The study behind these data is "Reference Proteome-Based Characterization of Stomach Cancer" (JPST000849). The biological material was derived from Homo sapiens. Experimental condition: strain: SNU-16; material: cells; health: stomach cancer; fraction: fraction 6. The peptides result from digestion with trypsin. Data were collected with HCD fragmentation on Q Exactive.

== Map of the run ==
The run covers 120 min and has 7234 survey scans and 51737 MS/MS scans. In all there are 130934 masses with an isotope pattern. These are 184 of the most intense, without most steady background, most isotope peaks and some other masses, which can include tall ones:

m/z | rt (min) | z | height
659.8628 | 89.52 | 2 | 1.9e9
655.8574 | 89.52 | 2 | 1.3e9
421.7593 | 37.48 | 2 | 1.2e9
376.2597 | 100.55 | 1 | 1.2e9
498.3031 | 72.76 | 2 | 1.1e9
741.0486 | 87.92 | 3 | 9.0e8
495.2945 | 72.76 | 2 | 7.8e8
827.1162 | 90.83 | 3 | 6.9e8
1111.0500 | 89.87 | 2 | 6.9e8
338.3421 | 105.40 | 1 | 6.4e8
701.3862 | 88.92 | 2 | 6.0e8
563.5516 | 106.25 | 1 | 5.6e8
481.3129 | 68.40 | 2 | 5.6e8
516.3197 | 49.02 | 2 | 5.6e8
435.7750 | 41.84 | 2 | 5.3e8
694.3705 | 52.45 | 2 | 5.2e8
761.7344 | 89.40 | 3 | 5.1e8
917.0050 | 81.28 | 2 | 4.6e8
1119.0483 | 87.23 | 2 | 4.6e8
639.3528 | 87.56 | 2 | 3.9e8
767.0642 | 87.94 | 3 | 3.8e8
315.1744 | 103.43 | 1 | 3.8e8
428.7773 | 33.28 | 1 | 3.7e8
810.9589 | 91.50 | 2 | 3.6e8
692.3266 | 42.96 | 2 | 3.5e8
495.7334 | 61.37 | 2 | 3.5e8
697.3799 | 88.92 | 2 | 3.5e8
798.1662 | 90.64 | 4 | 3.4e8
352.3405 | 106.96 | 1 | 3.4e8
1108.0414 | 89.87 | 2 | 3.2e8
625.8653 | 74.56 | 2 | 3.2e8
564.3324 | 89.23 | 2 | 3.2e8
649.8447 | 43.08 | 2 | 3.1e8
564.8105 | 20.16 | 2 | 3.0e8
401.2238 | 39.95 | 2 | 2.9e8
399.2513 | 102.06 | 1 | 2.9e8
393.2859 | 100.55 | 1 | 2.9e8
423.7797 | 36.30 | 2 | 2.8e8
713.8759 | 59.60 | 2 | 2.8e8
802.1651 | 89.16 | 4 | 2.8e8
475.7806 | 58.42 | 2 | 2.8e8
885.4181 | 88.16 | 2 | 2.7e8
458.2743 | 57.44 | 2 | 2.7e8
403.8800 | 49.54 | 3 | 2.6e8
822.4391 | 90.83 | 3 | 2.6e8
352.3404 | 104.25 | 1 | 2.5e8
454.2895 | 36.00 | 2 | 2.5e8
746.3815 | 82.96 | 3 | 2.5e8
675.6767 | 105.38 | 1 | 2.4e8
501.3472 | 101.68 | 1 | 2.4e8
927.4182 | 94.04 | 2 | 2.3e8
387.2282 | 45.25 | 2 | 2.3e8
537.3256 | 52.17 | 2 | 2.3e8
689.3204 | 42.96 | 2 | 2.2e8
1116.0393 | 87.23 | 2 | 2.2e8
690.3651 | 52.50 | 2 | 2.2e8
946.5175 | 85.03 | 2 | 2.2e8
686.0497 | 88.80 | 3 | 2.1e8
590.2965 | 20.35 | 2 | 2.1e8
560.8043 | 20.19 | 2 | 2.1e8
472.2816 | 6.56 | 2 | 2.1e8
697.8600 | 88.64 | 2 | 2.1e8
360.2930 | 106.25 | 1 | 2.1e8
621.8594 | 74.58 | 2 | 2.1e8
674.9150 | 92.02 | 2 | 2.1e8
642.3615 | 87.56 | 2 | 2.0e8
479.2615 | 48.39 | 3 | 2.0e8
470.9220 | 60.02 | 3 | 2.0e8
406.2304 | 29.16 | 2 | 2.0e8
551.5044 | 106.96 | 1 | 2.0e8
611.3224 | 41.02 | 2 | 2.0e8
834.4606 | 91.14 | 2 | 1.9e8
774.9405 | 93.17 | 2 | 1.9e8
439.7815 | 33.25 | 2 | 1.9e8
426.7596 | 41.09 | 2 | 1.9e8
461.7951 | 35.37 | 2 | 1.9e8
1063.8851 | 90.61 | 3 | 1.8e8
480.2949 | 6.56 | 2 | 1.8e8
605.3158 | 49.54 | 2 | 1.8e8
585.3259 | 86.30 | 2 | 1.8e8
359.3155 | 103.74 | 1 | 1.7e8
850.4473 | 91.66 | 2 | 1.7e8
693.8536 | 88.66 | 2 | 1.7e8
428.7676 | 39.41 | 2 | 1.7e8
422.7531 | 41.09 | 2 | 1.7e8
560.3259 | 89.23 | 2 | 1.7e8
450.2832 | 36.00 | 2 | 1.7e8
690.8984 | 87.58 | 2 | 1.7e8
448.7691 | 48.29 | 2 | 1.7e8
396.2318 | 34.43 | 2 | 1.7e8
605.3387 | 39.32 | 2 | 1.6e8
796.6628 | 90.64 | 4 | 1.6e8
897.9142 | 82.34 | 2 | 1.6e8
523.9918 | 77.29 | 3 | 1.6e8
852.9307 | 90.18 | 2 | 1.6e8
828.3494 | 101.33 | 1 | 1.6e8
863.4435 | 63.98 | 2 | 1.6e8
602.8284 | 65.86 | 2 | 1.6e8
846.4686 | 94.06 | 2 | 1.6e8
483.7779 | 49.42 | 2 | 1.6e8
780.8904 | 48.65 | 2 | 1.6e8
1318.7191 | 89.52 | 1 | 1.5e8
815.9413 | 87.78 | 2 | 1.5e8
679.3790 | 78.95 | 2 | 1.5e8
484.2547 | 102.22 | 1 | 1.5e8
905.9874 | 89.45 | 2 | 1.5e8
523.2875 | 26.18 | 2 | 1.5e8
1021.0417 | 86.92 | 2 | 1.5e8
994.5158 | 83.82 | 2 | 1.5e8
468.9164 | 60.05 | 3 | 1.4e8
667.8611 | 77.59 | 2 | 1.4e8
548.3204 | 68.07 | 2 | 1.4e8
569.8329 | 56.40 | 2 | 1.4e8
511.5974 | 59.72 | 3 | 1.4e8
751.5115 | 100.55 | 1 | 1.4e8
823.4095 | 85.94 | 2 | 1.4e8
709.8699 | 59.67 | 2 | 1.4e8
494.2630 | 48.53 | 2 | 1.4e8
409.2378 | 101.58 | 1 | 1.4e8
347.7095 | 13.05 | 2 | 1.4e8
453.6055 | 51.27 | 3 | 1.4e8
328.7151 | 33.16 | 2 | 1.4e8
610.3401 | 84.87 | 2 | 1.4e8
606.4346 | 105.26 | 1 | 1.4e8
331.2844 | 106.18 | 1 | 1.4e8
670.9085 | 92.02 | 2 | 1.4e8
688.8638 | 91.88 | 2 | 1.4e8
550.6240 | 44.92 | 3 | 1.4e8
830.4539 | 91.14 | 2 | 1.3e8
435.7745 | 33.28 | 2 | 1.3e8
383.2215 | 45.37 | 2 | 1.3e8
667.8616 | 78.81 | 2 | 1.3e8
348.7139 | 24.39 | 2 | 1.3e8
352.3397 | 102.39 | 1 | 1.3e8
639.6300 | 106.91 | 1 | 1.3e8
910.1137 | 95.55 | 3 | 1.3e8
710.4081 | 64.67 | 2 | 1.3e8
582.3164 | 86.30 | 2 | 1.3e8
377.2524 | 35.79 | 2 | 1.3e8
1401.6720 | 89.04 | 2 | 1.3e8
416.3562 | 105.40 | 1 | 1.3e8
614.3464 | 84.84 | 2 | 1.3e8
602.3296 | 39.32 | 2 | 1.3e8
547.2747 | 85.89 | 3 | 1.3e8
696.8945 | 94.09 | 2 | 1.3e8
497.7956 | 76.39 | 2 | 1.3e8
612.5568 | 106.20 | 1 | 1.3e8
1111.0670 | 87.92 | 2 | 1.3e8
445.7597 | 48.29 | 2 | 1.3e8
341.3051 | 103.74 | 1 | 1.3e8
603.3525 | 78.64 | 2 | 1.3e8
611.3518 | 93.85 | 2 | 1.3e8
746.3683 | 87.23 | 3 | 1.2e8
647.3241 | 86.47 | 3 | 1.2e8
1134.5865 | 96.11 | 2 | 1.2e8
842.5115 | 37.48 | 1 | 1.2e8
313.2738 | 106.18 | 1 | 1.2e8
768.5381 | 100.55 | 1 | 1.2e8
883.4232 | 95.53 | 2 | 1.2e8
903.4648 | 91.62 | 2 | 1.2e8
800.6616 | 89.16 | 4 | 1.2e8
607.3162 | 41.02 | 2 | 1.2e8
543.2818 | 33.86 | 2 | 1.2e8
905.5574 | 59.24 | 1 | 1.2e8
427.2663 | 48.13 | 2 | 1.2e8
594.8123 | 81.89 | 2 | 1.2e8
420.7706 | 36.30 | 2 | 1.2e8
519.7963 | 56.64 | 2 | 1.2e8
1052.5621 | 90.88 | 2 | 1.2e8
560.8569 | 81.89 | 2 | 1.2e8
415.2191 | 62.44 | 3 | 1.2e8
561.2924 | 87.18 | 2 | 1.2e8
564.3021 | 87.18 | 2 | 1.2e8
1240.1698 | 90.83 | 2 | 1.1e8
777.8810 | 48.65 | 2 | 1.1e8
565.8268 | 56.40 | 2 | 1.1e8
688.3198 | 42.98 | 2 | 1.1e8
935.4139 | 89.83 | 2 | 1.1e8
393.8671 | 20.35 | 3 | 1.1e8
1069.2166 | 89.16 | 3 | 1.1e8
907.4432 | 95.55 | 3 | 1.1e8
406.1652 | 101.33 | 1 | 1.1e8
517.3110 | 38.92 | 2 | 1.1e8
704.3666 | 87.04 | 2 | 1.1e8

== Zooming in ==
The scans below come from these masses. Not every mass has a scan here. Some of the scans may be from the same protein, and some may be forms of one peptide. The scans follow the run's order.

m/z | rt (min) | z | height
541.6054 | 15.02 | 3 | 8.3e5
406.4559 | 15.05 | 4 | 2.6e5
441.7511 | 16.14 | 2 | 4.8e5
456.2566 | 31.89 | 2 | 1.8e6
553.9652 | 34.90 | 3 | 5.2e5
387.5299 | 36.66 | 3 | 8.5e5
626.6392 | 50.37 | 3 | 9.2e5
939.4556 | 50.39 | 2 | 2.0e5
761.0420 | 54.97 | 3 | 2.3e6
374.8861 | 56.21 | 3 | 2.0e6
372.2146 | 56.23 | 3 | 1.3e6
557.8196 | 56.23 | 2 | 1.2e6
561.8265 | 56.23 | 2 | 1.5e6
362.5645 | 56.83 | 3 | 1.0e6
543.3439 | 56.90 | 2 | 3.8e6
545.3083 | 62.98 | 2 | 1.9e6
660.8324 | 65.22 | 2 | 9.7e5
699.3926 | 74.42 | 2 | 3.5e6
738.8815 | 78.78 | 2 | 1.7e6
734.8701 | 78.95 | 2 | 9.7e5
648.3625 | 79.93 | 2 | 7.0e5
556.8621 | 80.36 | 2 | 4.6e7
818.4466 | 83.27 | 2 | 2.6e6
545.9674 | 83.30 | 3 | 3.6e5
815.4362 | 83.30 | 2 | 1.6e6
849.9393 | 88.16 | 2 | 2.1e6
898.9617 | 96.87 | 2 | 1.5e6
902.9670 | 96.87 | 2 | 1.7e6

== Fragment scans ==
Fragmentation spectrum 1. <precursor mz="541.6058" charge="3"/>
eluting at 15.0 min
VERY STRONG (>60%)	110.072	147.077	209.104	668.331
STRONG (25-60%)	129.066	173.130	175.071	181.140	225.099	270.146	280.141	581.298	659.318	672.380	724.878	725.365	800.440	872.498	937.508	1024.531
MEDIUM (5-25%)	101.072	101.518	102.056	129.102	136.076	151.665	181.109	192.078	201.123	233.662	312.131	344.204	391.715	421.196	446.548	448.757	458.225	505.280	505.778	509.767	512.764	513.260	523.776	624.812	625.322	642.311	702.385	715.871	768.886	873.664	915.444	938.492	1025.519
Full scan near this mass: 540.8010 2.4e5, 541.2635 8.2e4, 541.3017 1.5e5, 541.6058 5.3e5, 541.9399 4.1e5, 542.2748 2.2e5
Peak identities: 181.140 y1 +R(+6), 344.204 y2 +Y, 672.380 y5 +SQI, 800.440 y6 +Q, 937.508 y7 +H, 1024.531 y8 +S, 512.764 y8++, 581.298 y9++ +H, 624.812 y10++ +S, 668.331 y11++ +S, 724.878 y12++ +L, 175.071 b2 +SS, 391.715 y6-H2O++, 715.871 y12-H2O++, 270.146 b3-H2O, 147.077 a2, 173.130 internal SL-CO, 201.123 internal SL, 225.099 internal SH, 312.131 internal SSH, 101.072 immonium Q, 110.072 immonium H, 136.076 immonium Y, 513.260 y8++ M+1
Interpretation: SSLSSHSHQSQIYR(+6), probability 99%

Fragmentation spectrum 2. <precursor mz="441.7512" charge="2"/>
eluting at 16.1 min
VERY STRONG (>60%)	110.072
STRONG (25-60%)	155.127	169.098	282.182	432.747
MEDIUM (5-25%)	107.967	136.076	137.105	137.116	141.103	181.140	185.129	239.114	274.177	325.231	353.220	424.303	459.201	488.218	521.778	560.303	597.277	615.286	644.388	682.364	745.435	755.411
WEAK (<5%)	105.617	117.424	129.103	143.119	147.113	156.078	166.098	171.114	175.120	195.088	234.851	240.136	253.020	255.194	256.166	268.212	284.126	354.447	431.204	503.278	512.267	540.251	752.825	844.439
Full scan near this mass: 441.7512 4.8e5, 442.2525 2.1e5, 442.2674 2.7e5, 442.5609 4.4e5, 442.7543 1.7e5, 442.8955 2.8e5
Peak identities: 155.127 y1 +K(+8), 268.212 y2 +L, 325.231 y3 +G, 424.303 y4 +V, 644.388 y6 +GY, 745.435 y7 +T, 239.114 b2 +HT, 459.201 b4 +GY, 615.286 b6 +VG, 137.116 y1-H2O, 597.277 b6-H2O, 431.204 a4, 432.747 precursor-H2O++, 143.119 internal GL-CO, 171.114 internal GL, 110.072 immonium H, 136.076 immonium Y
Interpretation: HTGYVGLK(+8), probability 99%

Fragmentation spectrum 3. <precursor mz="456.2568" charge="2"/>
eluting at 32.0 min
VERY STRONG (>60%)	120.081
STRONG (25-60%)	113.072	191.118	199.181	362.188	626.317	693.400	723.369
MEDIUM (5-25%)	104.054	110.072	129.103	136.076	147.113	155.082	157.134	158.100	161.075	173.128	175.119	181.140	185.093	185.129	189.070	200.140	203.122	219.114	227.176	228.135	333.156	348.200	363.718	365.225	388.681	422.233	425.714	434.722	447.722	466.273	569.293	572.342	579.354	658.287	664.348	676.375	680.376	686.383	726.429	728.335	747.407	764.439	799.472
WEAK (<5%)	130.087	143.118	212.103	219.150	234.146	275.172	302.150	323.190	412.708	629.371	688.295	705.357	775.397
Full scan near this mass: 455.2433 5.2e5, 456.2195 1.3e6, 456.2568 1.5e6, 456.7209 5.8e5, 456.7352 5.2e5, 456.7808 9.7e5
Peak identities: 181.140 y1 +R(+6), 365.225 y3 +PS, 466.273 y4 +T, 579.354 y5 +L, 693.400 y6 +N, 764.439 y7 +A, 219.114 b2 +FA, 333.156 b3 +N, 348.200 y3-NH3, 676.375 y6-NH3, 747.407 y7-NH3, 191.118 a2, 120.081 immonium F
Interpretation: FANLTPSR(+6), probability 99%

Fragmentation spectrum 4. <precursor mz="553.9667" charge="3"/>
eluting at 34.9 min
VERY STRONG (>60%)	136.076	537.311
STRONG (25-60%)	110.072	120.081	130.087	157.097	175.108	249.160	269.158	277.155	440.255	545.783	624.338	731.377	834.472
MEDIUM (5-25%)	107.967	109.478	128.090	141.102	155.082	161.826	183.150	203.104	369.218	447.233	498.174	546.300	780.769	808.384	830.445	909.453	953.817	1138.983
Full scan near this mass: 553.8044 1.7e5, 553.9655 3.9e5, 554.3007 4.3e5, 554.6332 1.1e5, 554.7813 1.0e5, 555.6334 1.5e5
Peak identities: 369.218 y3 +STR(+6), 440.255 y4 +A, 537.311 y5 +P, 269.158 y5++, 624.338 y6 +S, 834.472 y8 +PL, 203.104 b2 +TT, 808.384 b8-H2O, 731.377 b15-H2O++, 175.108 a2, 830.445 precursor++, 110.072 immonium H
Interpretation: TTSQAHSLPLSPASTR(+6), probability 90%

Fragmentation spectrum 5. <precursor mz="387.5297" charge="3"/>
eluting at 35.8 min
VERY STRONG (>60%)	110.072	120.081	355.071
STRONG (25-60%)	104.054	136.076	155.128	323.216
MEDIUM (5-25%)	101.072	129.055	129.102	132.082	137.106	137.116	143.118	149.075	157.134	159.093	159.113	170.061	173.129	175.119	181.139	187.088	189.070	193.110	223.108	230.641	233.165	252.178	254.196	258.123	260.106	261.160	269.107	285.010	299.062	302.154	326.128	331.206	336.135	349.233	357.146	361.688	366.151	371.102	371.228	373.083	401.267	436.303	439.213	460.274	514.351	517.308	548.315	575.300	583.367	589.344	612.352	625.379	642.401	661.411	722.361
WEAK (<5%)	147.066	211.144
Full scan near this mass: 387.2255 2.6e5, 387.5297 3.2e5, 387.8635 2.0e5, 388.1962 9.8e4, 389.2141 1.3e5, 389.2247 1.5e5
Peak identities: 181.139 y1 +R(+6), 252.178 y2 +A, 323.216 y3 +A, 460.274 y4 +H, 230.641 y4++, 575.300 y5 +D, 722.361 y6 +F, 361.688 y6++, 269.107 b2 +HM, 326.128 b3 +G, 439.213 b4 +L, 302.154 internal MGL, 104.054 immonium M, 110.072 immonium H, 120.081 immonium F
Interpretation: HMGLFDHAAR(+6), probability 99%

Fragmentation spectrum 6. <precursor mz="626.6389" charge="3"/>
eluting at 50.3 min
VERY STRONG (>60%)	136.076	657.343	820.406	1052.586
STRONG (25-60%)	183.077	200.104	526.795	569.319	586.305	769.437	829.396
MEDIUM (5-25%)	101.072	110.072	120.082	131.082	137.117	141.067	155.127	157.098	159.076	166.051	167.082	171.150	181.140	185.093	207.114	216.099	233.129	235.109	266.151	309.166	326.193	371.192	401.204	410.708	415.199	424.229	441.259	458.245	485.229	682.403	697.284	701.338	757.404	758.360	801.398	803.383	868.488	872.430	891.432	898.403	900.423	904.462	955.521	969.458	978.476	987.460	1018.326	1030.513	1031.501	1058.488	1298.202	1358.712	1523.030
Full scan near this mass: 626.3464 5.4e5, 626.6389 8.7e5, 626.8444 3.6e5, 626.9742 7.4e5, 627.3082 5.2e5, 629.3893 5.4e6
Peak identities: 181.140 y1 +R(+6), 458.245 y3 +NY, 657.343 y5 +AQ, 820.406 y6 +Y, 410.708 y6++, 891.432 y7 +A, 978.476 y8 +S, 326.193 b2 +YR(+6), 586.305 b4 +PY, 701.338 b5 +D, 758.360 b6 +G, 829.396 b7 +A, 415.199 b7++, 900.423 b8 +A, 987.460 b9 +S, 1058.488 b10 +A, 803.383 y6-NH3, 1031.501 y9-H2O, 309.166 b2-NH3, 969.458 b9-H2O, 485.229 b9-H2O++, 801.398 a7, 1030.513 a10, 131.082 internal AS-CO, 141.067 internal AS-H2O, 159.076 internal AS, 200.104 internal AQ, 207.114 internal AY-CO, 235.109 internal AY, 101.072 immonium Q, 136.076 immonium Y
Interpretation: YR(+6)PYDGAASAYAQNYR(+6), probability 99%

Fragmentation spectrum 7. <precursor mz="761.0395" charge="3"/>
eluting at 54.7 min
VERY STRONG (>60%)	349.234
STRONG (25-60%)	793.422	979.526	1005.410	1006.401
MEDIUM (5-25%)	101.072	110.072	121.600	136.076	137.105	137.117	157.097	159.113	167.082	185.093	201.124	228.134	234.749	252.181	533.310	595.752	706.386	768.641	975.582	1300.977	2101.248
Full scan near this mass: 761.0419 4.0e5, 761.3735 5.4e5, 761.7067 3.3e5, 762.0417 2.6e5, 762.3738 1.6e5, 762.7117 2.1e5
Peak identities: 252.181 y2 +PK(+8), 349.234 y3 +P, 706.386 y6 +TQQ, 793.422 y7 +S, 979.526 y9 +SV, 1005.410 b9, 137.117 y1-H2O, 157.097 internal PS-CO, 167.082 internal PS-H2O, 185.093 internal PS, 201.124 internal SI, 101.072 immonium Q, 110.072 immonium H
Interpretation: METTHSFGNPSISVSTQQPPK(+8), probability 90%

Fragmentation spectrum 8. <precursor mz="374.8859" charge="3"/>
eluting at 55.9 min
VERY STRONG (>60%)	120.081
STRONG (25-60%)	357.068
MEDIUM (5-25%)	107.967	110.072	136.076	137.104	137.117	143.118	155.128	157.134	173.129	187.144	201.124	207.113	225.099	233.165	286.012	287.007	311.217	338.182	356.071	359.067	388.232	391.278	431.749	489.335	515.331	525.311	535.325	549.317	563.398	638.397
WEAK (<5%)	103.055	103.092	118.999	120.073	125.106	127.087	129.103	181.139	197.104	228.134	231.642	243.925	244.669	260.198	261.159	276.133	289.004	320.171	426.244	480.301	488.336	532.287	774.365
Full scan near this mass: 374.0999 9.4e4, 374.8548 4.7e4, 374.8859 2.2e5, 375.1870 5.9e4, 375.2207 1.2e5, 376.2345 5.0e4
Peak identities: 155.128 y1 +K(+8), 311.217 y3 +GV, 426.244 y4 +D, 525.311 y5 +V, 638.397 y6 +L, 388.232 y7++ +H, 431.749 y8++ +S, 261.159 b2 +FL, 137.117 y1-H2O, 233.165 a2, 173.129 internal LS-CO, 197.104 internal SH-CO, 201.124 internal LS, 225.099 internal SH, 320.171 internal LSH-H2O, 338.182 internal LSH, 110.072 immonium H, 120.081 immonium F
Interpretation: FLSHLVDGVK(+8), probability 99%

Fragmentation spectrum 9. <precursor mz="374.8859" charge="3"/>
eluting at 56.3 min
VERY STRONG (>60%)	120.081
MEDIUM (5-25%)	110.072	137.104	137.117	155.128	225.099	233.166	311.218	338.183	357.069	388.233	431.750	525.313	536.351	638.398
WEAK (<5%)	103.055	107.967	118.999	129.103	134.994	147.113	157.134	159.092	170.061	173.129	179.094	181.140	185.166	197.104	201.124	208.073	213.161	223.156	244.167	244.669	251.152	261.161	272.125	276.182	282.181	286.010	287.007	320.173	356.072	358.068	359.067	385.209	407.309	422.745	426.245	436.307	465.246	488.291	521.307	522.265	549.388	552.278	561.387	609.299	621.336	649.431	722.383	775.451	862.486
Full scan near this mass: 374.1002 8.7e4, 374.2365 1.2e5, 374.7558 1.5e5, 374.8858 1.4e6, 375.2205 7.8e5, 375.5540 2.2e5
Same precursor as scan 8 and at about the same time. The peaks in common include scan 8's b2, y1, y3, y4, y5, y6, y7++ and y8++.
Peak identities: 155.128 y1 +K(+8), 311.218 y3 +GV, 426.245 y4 +D, 525.313 y5 +V, 638.398 y6 +L, 775.451 y7 +H, 388.233 y7++, 862.486 y8 +S, 431.750 y8++, 488.291 y9++ +L, 261.161 b2 +FL, 137.117 y1-H2O, 422.745 y8-H2O++, 233.166 a2, 173.129 internal LS-CO, 185.166 internal LV-CO, 197.104 internal SH-CO, 201.124 internal LS, 213.161 internal LV, 223.156 internal HL-CO, 225.099 internal SH, 251.152 internal HL, 272.125 internal VDG, 320.173 internal LSH-H2O, 338.183 internal LSH, 385.209 internal LVDG, 465.246 internal HLVD, 110.072 immonium H, 120.081 immonium F
Interpretation: FLSHLVDGVK(+8), probability 99%

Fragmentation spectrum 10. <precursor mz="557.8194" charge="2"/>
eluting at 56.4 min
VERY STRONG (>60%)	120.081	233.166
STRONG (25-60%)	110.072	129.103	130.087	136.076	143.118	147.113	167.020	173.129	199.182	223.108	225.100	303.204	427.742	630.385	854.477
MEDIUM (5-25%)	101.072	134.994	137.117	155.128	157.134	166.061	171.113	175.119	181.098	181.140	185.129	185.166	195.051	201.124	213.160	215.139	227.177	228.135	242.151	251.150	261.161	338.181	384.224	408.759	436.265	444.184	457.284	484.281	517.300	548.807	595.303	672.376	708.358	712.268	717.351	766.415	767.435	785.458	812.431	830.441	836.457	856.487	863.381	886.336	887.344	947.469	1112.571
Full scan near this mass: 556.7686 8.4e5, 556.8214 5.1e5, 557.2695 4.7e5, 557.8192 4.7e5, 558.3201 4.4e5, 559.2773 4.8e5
Against scan 8, the neutral mass is about 8.01 Da lighter. The peaks in common include that scan's b2. Moved by the same mass, divided by the ion's charge: that scan's y1 to 147.113, y3 to 303.204, y5 to 517.300, y6 to 630.385, y7++ to 384.224.
Peak identities: 147.113 y1 +K, 303.204 y3 +GV, 517.300 y5 +VD, 630.385 y6 +L, 767.435 y7 +H, 384.224 y7++, 854.477 y8 +S, 427.742 y8++, 484.281 y9++ +L, 261.161 b2 +FL, 812.431 b7, 129.103 y1-H2O, 130.087 y1-NH3, 836.457 y8-H2O, 233.166 a2, 548.807 precursor-H2O++, 338.181 internal LSH, 110.072 immonium H, 120.081 immonium F
Interpretation: FLSHLVDGVK, probability 99%

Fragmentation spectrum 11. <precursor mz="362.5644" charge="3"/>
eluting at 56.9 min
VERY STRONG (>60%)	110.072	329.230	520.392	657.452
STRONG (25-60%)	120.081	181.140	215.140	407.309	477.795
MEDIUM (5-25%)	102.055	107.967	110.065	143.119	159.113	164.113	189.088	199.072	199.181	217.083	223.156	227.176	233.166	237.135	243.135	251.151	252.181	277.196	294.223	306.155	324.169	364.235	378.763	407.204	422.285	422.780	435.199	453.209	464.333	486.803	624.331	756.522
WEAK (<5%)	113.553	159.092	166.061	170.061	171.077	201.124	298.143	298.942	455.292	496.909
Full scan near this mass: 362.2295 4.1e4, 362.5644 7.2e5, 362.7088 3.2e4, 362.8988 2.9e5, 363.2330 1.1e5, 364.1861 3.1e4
Peak identities: 181.140 y1 +R(+6), 294.223 y2 +L, 407.309 y3 +I, 520.392 y4 +I, 657.452 y5 +H, 329.230 y5++, 756.522 y6 +V, 378.763 y6++, 422.285 y7++ +S, 486.803 y8++ +E, 243.135 b2 +LE, 164.113 y1-NH3, 277.196 y2-NH3, 477.795 y8-H2O++, 215.140 a2, 189.088 internal ES-CO, 199.072 internal ES-H2O, 199.181 internal II-CO, 217.083 internal ES, 223.156 internal HI-CO, 227.176 internal II, 237.135 internal VH, 251.151 internal HI, 306.155 internal SVH-H2O, 324.169 internal SVH, 364.235 internal HII, 453.209 internal ESVH, 102.055 immonium E, 110.072 immonium H
Interpretation: LESVHIILR(+6), probability 99%

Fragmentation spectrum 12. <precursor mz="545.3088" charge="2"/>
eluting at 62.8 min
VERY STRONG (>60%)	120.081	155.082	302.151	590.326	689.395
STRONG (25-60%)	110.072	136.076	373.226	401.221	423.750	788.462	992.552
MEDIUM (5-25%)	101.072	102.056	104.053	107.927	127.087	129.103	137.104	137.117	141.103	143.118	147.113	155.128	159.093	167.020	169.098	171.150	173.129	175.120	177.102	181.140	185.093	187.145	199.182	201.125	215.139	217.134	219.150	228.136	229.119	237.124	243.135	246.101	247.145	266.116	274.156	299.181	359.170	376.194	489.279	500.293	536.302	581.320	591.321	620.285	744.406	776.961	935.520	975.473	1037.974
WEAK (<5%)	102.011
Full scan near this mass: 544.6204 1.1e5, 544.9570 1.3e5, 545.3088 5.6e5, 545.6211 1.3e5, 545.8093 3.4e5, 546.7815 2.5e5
Peak identities: 175.120 y1 +R, 376.194 y3 +SN, 489.279 y4 +L, 590.326 y5 +T, 689.395 y6 +V, 788.462 y7 +V, 935.520 y8 +F, 992.552 y9 +G, 155.082 b2 +PG, 302.151 b3 +F, 401.221 b4 +V, 500.293 b5 +V, 359.170 y3-NH3, 127.087 a2, 274.156 a3, 373.226 a4, 536.302 precursor-H2O++, 173.129 internal VT-CO, 187.145 internal TL-CO, 201.125 internal VT, 215.139 internal TL, 219.150 internal FV-CO, 247.145 internal FV, 120.081 immonium F
Interpretation: PGFVVTLSNR, probability 99%

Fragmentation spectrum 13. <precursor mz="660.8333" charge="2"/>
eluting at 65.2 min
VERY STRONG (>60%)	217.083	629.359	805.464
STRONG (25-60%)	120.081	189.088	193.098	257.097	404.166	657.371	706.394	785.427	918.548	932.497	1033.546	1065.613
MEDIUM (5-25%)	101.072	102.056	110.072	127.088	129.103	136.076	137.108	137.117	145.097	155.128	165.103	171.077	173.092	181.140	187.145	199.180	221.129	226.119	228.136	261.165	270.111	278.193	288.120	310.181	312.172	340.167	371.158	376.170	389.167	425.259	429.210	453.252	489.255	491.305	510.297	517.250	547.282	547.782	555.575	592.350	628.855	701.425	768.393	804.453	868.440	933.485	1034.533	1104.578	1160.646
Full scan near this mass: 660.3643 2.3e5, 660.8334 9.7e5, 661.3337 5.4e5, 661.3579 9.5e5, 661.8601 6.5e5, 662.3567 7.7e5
Peak identities: 181.140 y1 +R(+6), 310.181 y2 +E, 510.297 y4 +TV, 657.371 y5 +F, 785.427 y6 +Q, 932.497 y7 +F, 1033.546 y8 +T, 1104.578 y9 +A, 217.083 b2 +SE, 288.120 b3 +A, 389.167 b4 +T, 768.393 y6-NH3, 270.111 b3-H2O, 371.158 b4-H2O, 189.088 a2, 101.072 immonium Q, 102.056 immonium E, 120.081 immonium F
Interpretation: SEATFQFTVER(+6), probability 99%

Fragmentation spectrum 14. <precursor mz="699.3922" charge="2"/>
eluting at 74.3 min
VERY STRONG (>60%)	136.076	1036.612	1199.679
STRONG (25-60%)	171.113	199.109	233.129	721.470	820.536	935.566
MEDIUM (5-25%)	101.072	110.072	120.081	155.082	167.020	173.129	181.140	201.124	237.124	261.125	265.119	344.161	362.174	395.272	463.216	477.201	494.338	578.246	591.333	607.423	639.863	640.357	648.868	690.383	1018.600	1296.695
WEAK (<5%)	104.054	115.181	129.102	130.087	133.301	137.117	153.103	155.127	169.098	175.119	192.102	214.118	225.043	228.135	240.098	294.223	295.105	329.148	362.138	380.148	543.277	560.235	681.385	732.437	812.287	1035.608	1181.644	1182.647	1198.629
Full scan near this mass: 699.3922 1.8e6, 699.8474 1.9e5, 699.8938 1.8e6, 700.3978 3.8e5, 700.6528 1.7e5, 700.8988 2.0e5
Peak identities: 181.140 y1 +R(+6), 294.223 y2 +I, 395.272 y3 +T, 494.338 y4 +V, 607.423 y5 +I, 721.470 y6 +N, 820.536 y7 +V, 935.566 y8 +D, 1036.612 y9 +T, 1199.679 y10 +Y, 648.868 y11++ +P, 199.109 b2 +TP, 362.174 b3 +Y, 463.216 b4 +T, 578.246 b5 +D, 1018.600 y9-H2O, 1182.647 y10-NH3, 591.333 y10-H2O++, 639.863 y11-H2O++, 640.357 y11-NH3++, 344.161 b3-H2O, 560.235 b5-H2O, 171.113 a2, 690.383 precursor-H2O++, 173.129 internal VT-CO, 201.124 internal VT, 214.118 internal VN, 228.135 internal NI, 233.129 internal PY-CO, 237.124 internal YT-CO, 261.125 internal PY, 265.119 internal YT, 329.148 internal DVN, 362.138 internal YTD-H2O, 380.148 internal YTD, 477.201 internal PYTD, 136.076 immonium Y
Interpretation: TPYTDVNIVTIR(+6), probability 99%

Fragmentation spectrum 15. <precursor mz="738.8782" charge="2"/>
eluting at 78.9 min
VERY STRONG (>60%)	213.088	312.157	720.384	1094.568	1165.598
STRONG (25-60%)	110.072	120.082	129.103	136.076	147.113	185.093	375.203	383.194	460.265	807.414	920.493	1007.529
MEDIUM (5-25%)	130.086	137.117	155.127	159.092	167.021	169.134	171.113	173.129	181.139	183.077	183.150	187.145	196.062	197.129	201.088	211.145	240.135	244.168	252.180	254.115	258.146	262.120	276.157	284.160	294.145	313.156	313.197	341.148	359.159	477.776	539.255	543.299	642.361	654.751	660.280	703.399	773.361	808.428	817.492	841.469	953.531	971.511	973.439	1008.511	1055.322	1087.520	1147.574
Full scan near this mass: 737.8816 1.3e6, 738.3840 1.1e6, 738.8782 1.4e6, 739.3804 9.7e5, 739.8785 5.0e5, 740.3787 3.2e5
Peak identities: 155.127 y1 +K(+8), 313.197 y3 +GT, 460.265 y4 +F, 720.384 y6 +PY, 807.414 y7 +S, 920.493 y8 +L, 1007.529 y9 +S, 1094.568 y10 +S, 1165.598 y11 +A, 213.088 b2 +DP, 312.157 b3 +V, 383.194 b4 +A, 137.117 y1-H2O, 294.145 b3-H2O, 539.255 b6-H2O, 185.093 a2, 284.160 a3, 169.134 internal PV-CO, 171.113 internal VA, 197.129 internal PV, 240.135 internal VAS-H2O, 258.146 internal VAS, 120.082 immonium F, 136.076 immonium Y
Interpretation: DPVASSLSPYFGTK(+8), probability 99%

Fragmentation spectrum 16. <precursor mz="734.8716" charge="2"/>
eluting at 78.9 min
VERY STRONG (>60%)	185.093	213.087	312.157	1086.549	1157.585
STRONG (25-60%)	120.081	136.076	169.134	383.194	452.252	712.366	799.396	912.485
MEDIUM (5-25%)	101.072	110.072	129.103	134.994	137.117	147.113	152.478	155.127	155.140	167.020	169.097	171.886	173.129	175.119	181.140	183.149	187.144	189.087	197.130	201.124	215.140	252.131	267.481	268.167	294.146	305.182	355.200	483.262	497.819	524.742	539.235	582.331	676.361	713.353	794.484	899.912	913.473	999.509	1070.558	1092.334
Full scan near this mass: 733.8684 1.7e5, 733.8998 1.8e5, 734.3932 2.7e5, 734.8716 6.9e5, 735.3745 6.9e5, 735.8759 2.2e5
Compared with scan 15, this peptide measures about 8.01 Da lighter. Shared peaks include that scan's b2, b3 and b4. Shifted by that mass: scan 15's y1 to 147.113, y3 to 305.182, y4 to 452.252, y6 to 712.366, y7 to 799.396.
Peak identities: 147.113 y1 +K, 305.182 y3 +GT, 452.252 y4 +F, 712.366 y6 +PY, 799.396 y7 +S, 912.485 y8 +L, 999.509 y9 +S, 1086.549 y10 +S, 1157.585 y11 +A, 213.087 b2 +DP, 312.157 b3 +V, 383.194 b4 +A, 129.103 y1-H2O, 294.146 b3-H2O, 185.093 a2, 355.200 a4, 169.134 internal PV-CO, 173.129 internal SL-CO, 197.130 internal PV, 201.124 internal SL, 268.167 internal PVA, 120.081 immonium F, 136.076 immonium Y
Interpretation: DPVASSLSPYFGTK, probability 99%

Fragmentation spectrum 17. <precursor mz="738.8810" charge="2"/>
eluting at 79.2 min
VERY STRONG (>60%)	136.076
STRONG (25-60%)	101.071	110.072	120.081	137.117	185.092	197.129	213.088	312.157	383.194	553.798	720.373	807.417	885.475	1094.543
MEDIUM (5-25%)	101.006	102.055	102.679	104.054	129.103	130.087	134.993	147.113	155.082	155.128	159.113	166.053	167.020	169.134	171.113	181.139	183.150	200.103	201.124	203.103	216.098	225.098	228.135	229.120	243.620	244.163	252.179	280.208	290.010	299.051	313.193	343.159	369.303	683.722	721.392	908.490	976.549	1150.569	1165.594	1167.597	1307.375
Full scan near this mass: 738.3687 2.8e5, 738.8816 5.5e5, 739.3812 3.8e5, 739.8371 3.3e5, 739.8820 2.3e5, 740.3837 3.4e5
Same precursor as scan 15 and at about the same time. Recurring here: that scan's b3, b4, y1, y3, y6, y7, y10 and y11.
Peak identities: 155.128 y1 +K(+8), 313.193 y3 +GT, 720.373 y6 +PYF, 807.417 y7 +S, 1094.543 y10 +SSL, 1165.594 y11 +A, 213.088 b2 +DP, 312.157 b3 +V, 383.194 b4 +A, 137.117 y1-H2O, 185.092 a2, 120.081 immonium F, 136.076 immonium Y
Interpretation: DPVASSLSPYFGTK(+8), probability 99%

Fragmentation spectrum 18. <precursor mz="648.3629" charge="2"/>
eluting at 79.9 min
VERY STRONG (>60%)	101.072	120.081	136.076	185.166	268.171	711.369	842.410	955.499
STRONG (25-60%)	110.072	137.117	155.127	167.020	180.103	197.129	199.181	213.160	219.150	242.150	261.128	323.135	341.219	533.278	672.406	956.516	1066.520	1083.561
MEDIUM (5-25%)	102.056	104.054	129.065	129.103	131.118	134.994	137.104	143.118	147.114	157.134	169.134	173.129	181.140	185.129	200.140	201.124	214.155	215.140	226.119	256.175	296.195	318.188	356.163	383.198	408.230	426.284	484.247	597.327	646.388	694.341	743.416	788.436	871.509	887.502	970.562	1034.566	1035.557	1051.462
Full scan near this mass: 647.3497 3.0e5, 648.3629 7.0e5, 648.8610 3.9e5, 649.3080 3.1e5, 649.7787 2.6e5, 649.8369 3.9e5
Peak identities: 181.140 y1 +R(+6), 268.171 y2 +S, 383.198 y3 +D, 484.247 y4 +T, 597.327 y5 +L, 711.369 y6 +N, 842.410 y7 +M, 955.499 y8 +L, 1083.561 y9 +Q, 213.160 b2 +VL, 341.219 b3 +Q, 694.341 y6-NH3, 1066.520 y9-NH3, 533.278 y9-H2O++, 185.166 a2, 101.072 immonium Q, 104.054 immonium M
Interpretation: VLQLMNLTDSR(+6), probability 99%

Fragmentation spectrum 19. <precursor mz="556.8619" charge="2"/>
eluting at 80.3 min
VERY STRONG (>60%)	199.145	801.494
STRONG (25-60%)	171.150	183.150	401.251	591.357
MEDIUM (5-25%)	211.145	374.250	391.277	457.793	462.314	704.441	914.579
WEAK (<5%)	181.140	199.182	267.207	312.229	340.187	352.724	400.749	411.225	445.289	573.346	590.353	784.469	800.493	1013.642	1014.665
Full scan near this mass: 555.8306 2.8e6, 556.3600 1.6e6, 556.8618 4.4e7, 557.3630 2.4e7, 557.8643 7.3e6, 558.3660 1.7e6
Peak identities: 181.140 y1 +R(+6), 391.277 y3 +PI, 462.314 y4 +A, 591.357 y5 +E, 704.441 y6 +I, 352.724 y6++, 801.494 y7 +P, 401.251 y7++, 914.579 y8 +L, 457.793 y8++, 1013.642 y9 +V, 199.145 b2 +VV, 312.229 b3 +L, 374.250 y3-NH3, 445.289 y4-NH3, 573.346 y5-H2O, 784.469 y7-NH3, 171.150 a2, 183.150 internal LP-CO, 211.145 internal LP, 340.187 internal PIE, 411.225 internal PIEA
Interpretation: VVLPIEAPIR(+6), probability 99%

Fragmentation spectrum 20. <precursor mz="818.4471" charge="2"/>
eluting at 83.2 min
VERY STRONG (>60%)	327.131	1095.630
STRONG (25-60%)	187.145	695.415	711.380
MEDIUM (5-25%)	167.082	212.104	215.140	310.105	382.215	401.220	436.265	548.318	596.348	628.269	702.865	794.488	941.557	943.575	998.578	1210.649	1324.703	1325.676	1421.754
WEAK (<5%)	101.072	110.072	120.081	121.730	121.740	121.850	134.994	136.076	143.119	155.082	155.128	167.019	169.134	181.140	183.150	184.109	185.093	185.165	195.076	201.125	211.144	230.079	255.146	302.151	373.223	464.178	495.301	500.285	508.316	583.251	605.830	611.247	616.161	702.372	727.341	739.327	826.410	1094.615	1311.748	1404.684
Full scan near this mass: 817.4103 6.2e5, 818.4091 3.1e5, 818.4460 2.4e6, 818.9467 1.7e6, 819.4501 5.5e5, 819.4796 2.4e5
Peak identities: 181.140 y1 +R(+6), 382.215 y3 +SN, 495.301 y4 +L, 596.348 y5 +T, 695.415 y6 +V, 794.488 y7 +V, 941.557 y8 +F, 998.578 y9 +G, 1095.630 y10 +P, 548.318 y10++, 1210.649 y11 +D, 605.830 y11++, 1324.703 y12 +N, 1421.754 y13 +P, 711.380 y13++, 215.140 b2 +TI, 702.372 y13-H2O++, 702.865 y13-NH3++, 187.145 a2, 155.082 internal PG, 183.150 internal IP-CO, 184.109 internal PN-CO, 201.125 internal VT, 211.144 internal IP, 212.104 internal PN, 230.079 internal ND, 302.151 internal PGF, 327.131 internal PND, 401.220 internal PGFV, 500.285 internal PGFVV, 120.081 immonium F
Interpretation: TIPNDPGFVVTLSNR(+6), probability 99%

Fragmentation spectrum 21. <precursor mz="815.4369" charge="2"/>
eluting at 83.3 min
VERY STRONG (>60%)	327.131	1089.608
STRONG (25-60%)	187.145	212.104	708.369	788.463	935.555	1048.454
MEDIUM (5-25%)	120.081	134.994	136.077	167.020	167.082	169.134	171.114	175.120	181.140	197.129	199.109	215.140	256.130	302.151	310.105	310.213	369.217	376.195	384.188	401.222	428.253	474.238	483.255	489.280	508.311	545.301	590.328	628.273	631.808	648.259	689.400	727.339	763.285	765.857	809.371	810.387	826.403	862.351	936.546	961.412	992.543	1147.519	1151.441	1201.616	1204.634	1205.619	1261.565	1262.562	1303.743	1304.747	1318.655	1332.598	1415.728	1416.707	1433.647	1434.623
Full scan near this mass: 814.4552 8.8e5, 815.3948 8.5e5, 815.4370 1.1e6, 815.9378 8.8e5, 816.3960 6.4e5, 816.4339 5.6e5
Relative to scan 20, the neutral mass is about 6.02 Da lighter. Shared peaks include scan 20's b2. Moved by the same mass: scan 20's y1 to 175.120, y3 to 376.195, y4 to 489.280, y5 to 590.328, y6 to 689.400.
Peak identities: 175.120 y1 +R, 376.195 y3 +SN, 489.280 y4 +L, 590.328 y5 +T, 689.400 y6 +V, 788.463 y7 +V, 1089.608 y10 +PGF, 1204.634 y11 +D, 1415.728 y13 +PN, 708.369 y13++, 215.140 b2 +TI, 197.129 b2-H2O, 187.145 a2, 212.104 internal PN, 302.151 internal PGF, 327.131 internal PND, 401.222 internal PGFV, 628.273 internal PNDPGF, 120.081 immonium F
Interpretation: TIPNDPGFVVTLSNR, probability 99%

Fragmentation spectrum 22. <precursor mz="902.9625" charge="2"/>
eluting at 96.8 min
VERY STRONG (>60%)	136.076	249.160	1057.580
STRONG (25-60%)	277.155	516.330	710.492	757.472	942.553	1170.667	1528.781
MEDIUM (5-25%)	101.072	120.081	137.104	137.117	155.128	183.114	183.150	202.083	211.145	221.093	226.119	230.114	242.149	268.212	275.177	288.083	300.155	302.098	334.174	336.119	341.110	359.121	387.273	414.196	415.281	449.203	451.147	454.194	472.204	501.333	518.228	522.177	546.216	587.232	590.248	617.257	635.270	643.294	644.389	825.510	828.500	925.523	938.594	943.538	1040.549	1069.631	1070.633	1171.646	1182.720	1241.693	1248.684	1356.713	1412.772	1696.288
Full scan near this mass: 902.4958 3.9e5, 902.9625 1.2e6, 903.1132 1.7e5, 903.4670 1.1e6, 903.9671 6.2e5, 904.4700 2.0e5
Peak identities: 155.128 y1 +K(+8), 268.212 y2 +I, 415.281 y3 +F, 516.330 y4 +T, 644.389 y5 +Q, 757.472 y6 +L, 942.553 y8 +NA, 1057.580 y9 +D, 1170.667 y10 +L, 1241.693 y11 +A, 1528.781 y14 +GDD, 277.155 b2 +LY, 334.174 b3 +G, 449.203 b4 +D, 635.270 b6 +DA, 137.117 y1-H2O, 925.523 y8-NH3, 1040.549 y9-NH3, 546.216 b5-H2O, 617.257 b6-H2O, 249.160 a2, 221.093 internal YG, 230.114 internal QT, 242.149 internal LQ, 288.083 internal GDD, 300.155 internal DAL, 302.098 internal DDA, 336.119 internal YGD, 359.121 internal GDDA, 451.147 internal YGDD, 101.072 immonium Q, 120.081 immonium F, 136.076 immonium Y
Interpretation: LYGDDALDNALQTFIK(+8), probability 99%

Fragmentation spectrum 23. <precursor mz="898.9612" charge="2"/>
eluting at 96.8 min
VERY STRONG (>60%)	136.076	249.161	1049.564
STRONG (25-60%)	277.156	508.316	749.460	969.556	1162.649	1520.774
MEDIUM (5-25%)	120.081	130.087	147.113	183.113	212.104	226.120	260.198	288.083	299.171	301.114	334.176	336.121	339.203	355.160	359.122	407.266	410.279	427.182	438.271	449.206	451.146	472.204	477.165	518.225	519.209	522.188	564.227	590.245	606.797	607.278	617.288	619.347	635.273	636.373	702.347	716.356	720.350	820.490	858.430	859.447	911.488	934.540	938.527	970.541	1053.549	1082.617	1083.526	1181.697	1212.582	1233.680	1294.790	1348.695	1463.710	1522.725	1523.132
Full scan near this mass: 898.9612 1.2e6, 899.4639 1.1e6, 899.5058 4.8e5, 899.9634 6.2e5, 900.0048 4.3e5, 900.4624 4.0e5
Compared with scan 22, the neutral mass is about 8.00 Da lighter. Recurring here: that scan's b2, b3, b4 and b6. Moved by the same mass: scan 22's y4 to 508.316, y5 to 636.373, y6 to 749.460, y8 to 934.540, y9 to 1049.564.
Peak identities: 147.113 y1 +K, 260.198 y2 +I, 407.266 y3 +F, 508.316 y4 +T, 636.373 y5 +Q, 749.460 y6 +L, 820.490 y7 +A, 934.540 y8 +N, 1049.564 y9 +D, 1162.649 y10 +L, 1233.680 y11 +A, 1348.695 y12 +D, 1463.710 y13 +D, 1520.774 y14 +G, 277.156 b2 +LY, 334.176 b3 +G, 449.206 b4 +D, 564.227 b5 +D, 635.273 b6 +A, 130.087 y1-NH3, 619.347 y5-NH3, 249.161 a2, 288.083 internal GDD, 299.171 internal NAL, 301.114 internal DNA, 336.121 internal YGD, 359.122 internal GDDA, 451.146 internal YGDD, 120.081 immonium F, 136.076 immonium Y
Interpretation: LYGDDALDNALQTFIK, probability 99%

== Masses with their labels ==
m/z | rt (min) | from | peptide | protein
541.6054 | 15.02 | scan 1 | SSLSSHSHQSQIYR(+6) | SEC16A
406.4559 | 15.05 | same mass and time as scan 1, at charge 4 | SSLSSHSHQSQIYR(+6) | SEC16A
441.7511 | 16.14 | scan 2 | HTGYVGLK(+8) | USP7
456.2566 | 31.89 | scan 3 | FANLTPSR(+6) | SEC16A
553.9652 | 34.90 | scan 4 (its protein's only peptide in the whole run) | TTSQAHSLPLSPASTR(+6) | NFKB1 (rests on one peptide)
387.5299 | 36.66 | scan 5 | HMGLFDHAAR(+6) | IDH3A
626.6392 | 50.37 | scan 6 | YR(+6)PYDGAASAYAQNYR(+6) | SEC16A
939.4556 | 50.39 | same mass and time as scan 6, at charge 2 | YR(+6)PYDGAASAYAQNYR(+6) | SEC16A
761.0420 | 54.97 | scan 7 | METTHSFGNPSISVSTQQPPK(+8) | LPP
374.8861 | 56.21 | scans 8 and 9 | FLSHLVDGVK(+8) | XPO7
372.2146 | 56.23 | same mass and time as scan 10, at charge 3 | FLSHLVDGVK | XPO7
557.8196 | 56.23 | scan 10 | FLSHLVDGVK | XPO7
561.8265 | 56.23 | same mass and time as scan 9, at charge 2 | FLSHLVDGVK(+8) | XPO7
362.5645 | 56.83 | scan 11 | LESVHIILR(+6) | XPO7
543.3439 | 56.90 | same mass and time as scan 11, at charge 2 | LESVHIILR(+6) | XPO7
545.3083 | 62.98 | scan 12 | PGFVVTLSNR | USP7
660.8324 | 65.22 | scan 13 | SEATFQFTVER(+6) | USP7
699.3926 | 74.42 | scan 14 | TPYTDVNIVTIR(+6) | IDH3A
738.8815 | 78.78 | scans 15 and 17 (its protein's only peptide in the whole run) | DPVASSLSPYFGTK(+8) | MINPP1 (rests on one peptide)
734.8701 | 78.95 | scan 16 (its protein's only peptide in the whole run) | DPVASSLSPYFGTK | MINPP1 (rests on one peptide)
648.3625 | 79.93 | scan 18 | VLQLMNLTDSR(+6) | XPO7
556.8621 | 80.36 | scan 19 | VVLPIEAPIR(+6) | MT-CO2
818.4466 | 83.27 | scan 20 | TIPNDPGFVVTLSNR(+6) | USP7
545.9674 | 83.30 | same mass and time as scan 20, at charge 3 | TIPNDPGFVVTLSNR(+6) | USP7
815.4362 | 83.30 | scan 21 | TIPNDPGFVVTLSNR | USP7
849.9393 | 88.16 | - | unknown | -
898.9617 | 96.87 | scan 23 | LYGDDALDNALQTFIK | XPO7
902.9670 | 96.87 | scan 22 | LYGDDALDNALQTFIK(+8) | XPO7

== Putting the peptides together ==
- Scans 1, 3 and 6: 3 peptides of Protein transport protein Sec16A (SEC16A, O15027). These scans cover residues 1199-1214, 1368-1381 and 2050-2057 of its 2357 residues.
- Scans 2, 12, 13, 20 and 21: 4 peptides of Ubiquitin carboxyl-terminal hydrolase 7 (USP7, Q93009). These scans cover residues 67-77, 210-217 and 802-816 of its 1102 residues.
- Scans 5 and 14: 2 peptides of Isocitrate dehydrogenase [NAD] subunit alpha, mitochondrial (IDH3A, P50213). These scans cover residues 135-146 and 317-326 of its 366 residues.
- Scans 8, 9, 10, 11, 18, 22 and 23: 4 peptides of Exportin-7 (XPO7, Q9UIA9). These scans cover residues 303-312, 418-426, 527-537 and 855-870 of its 1087 residues.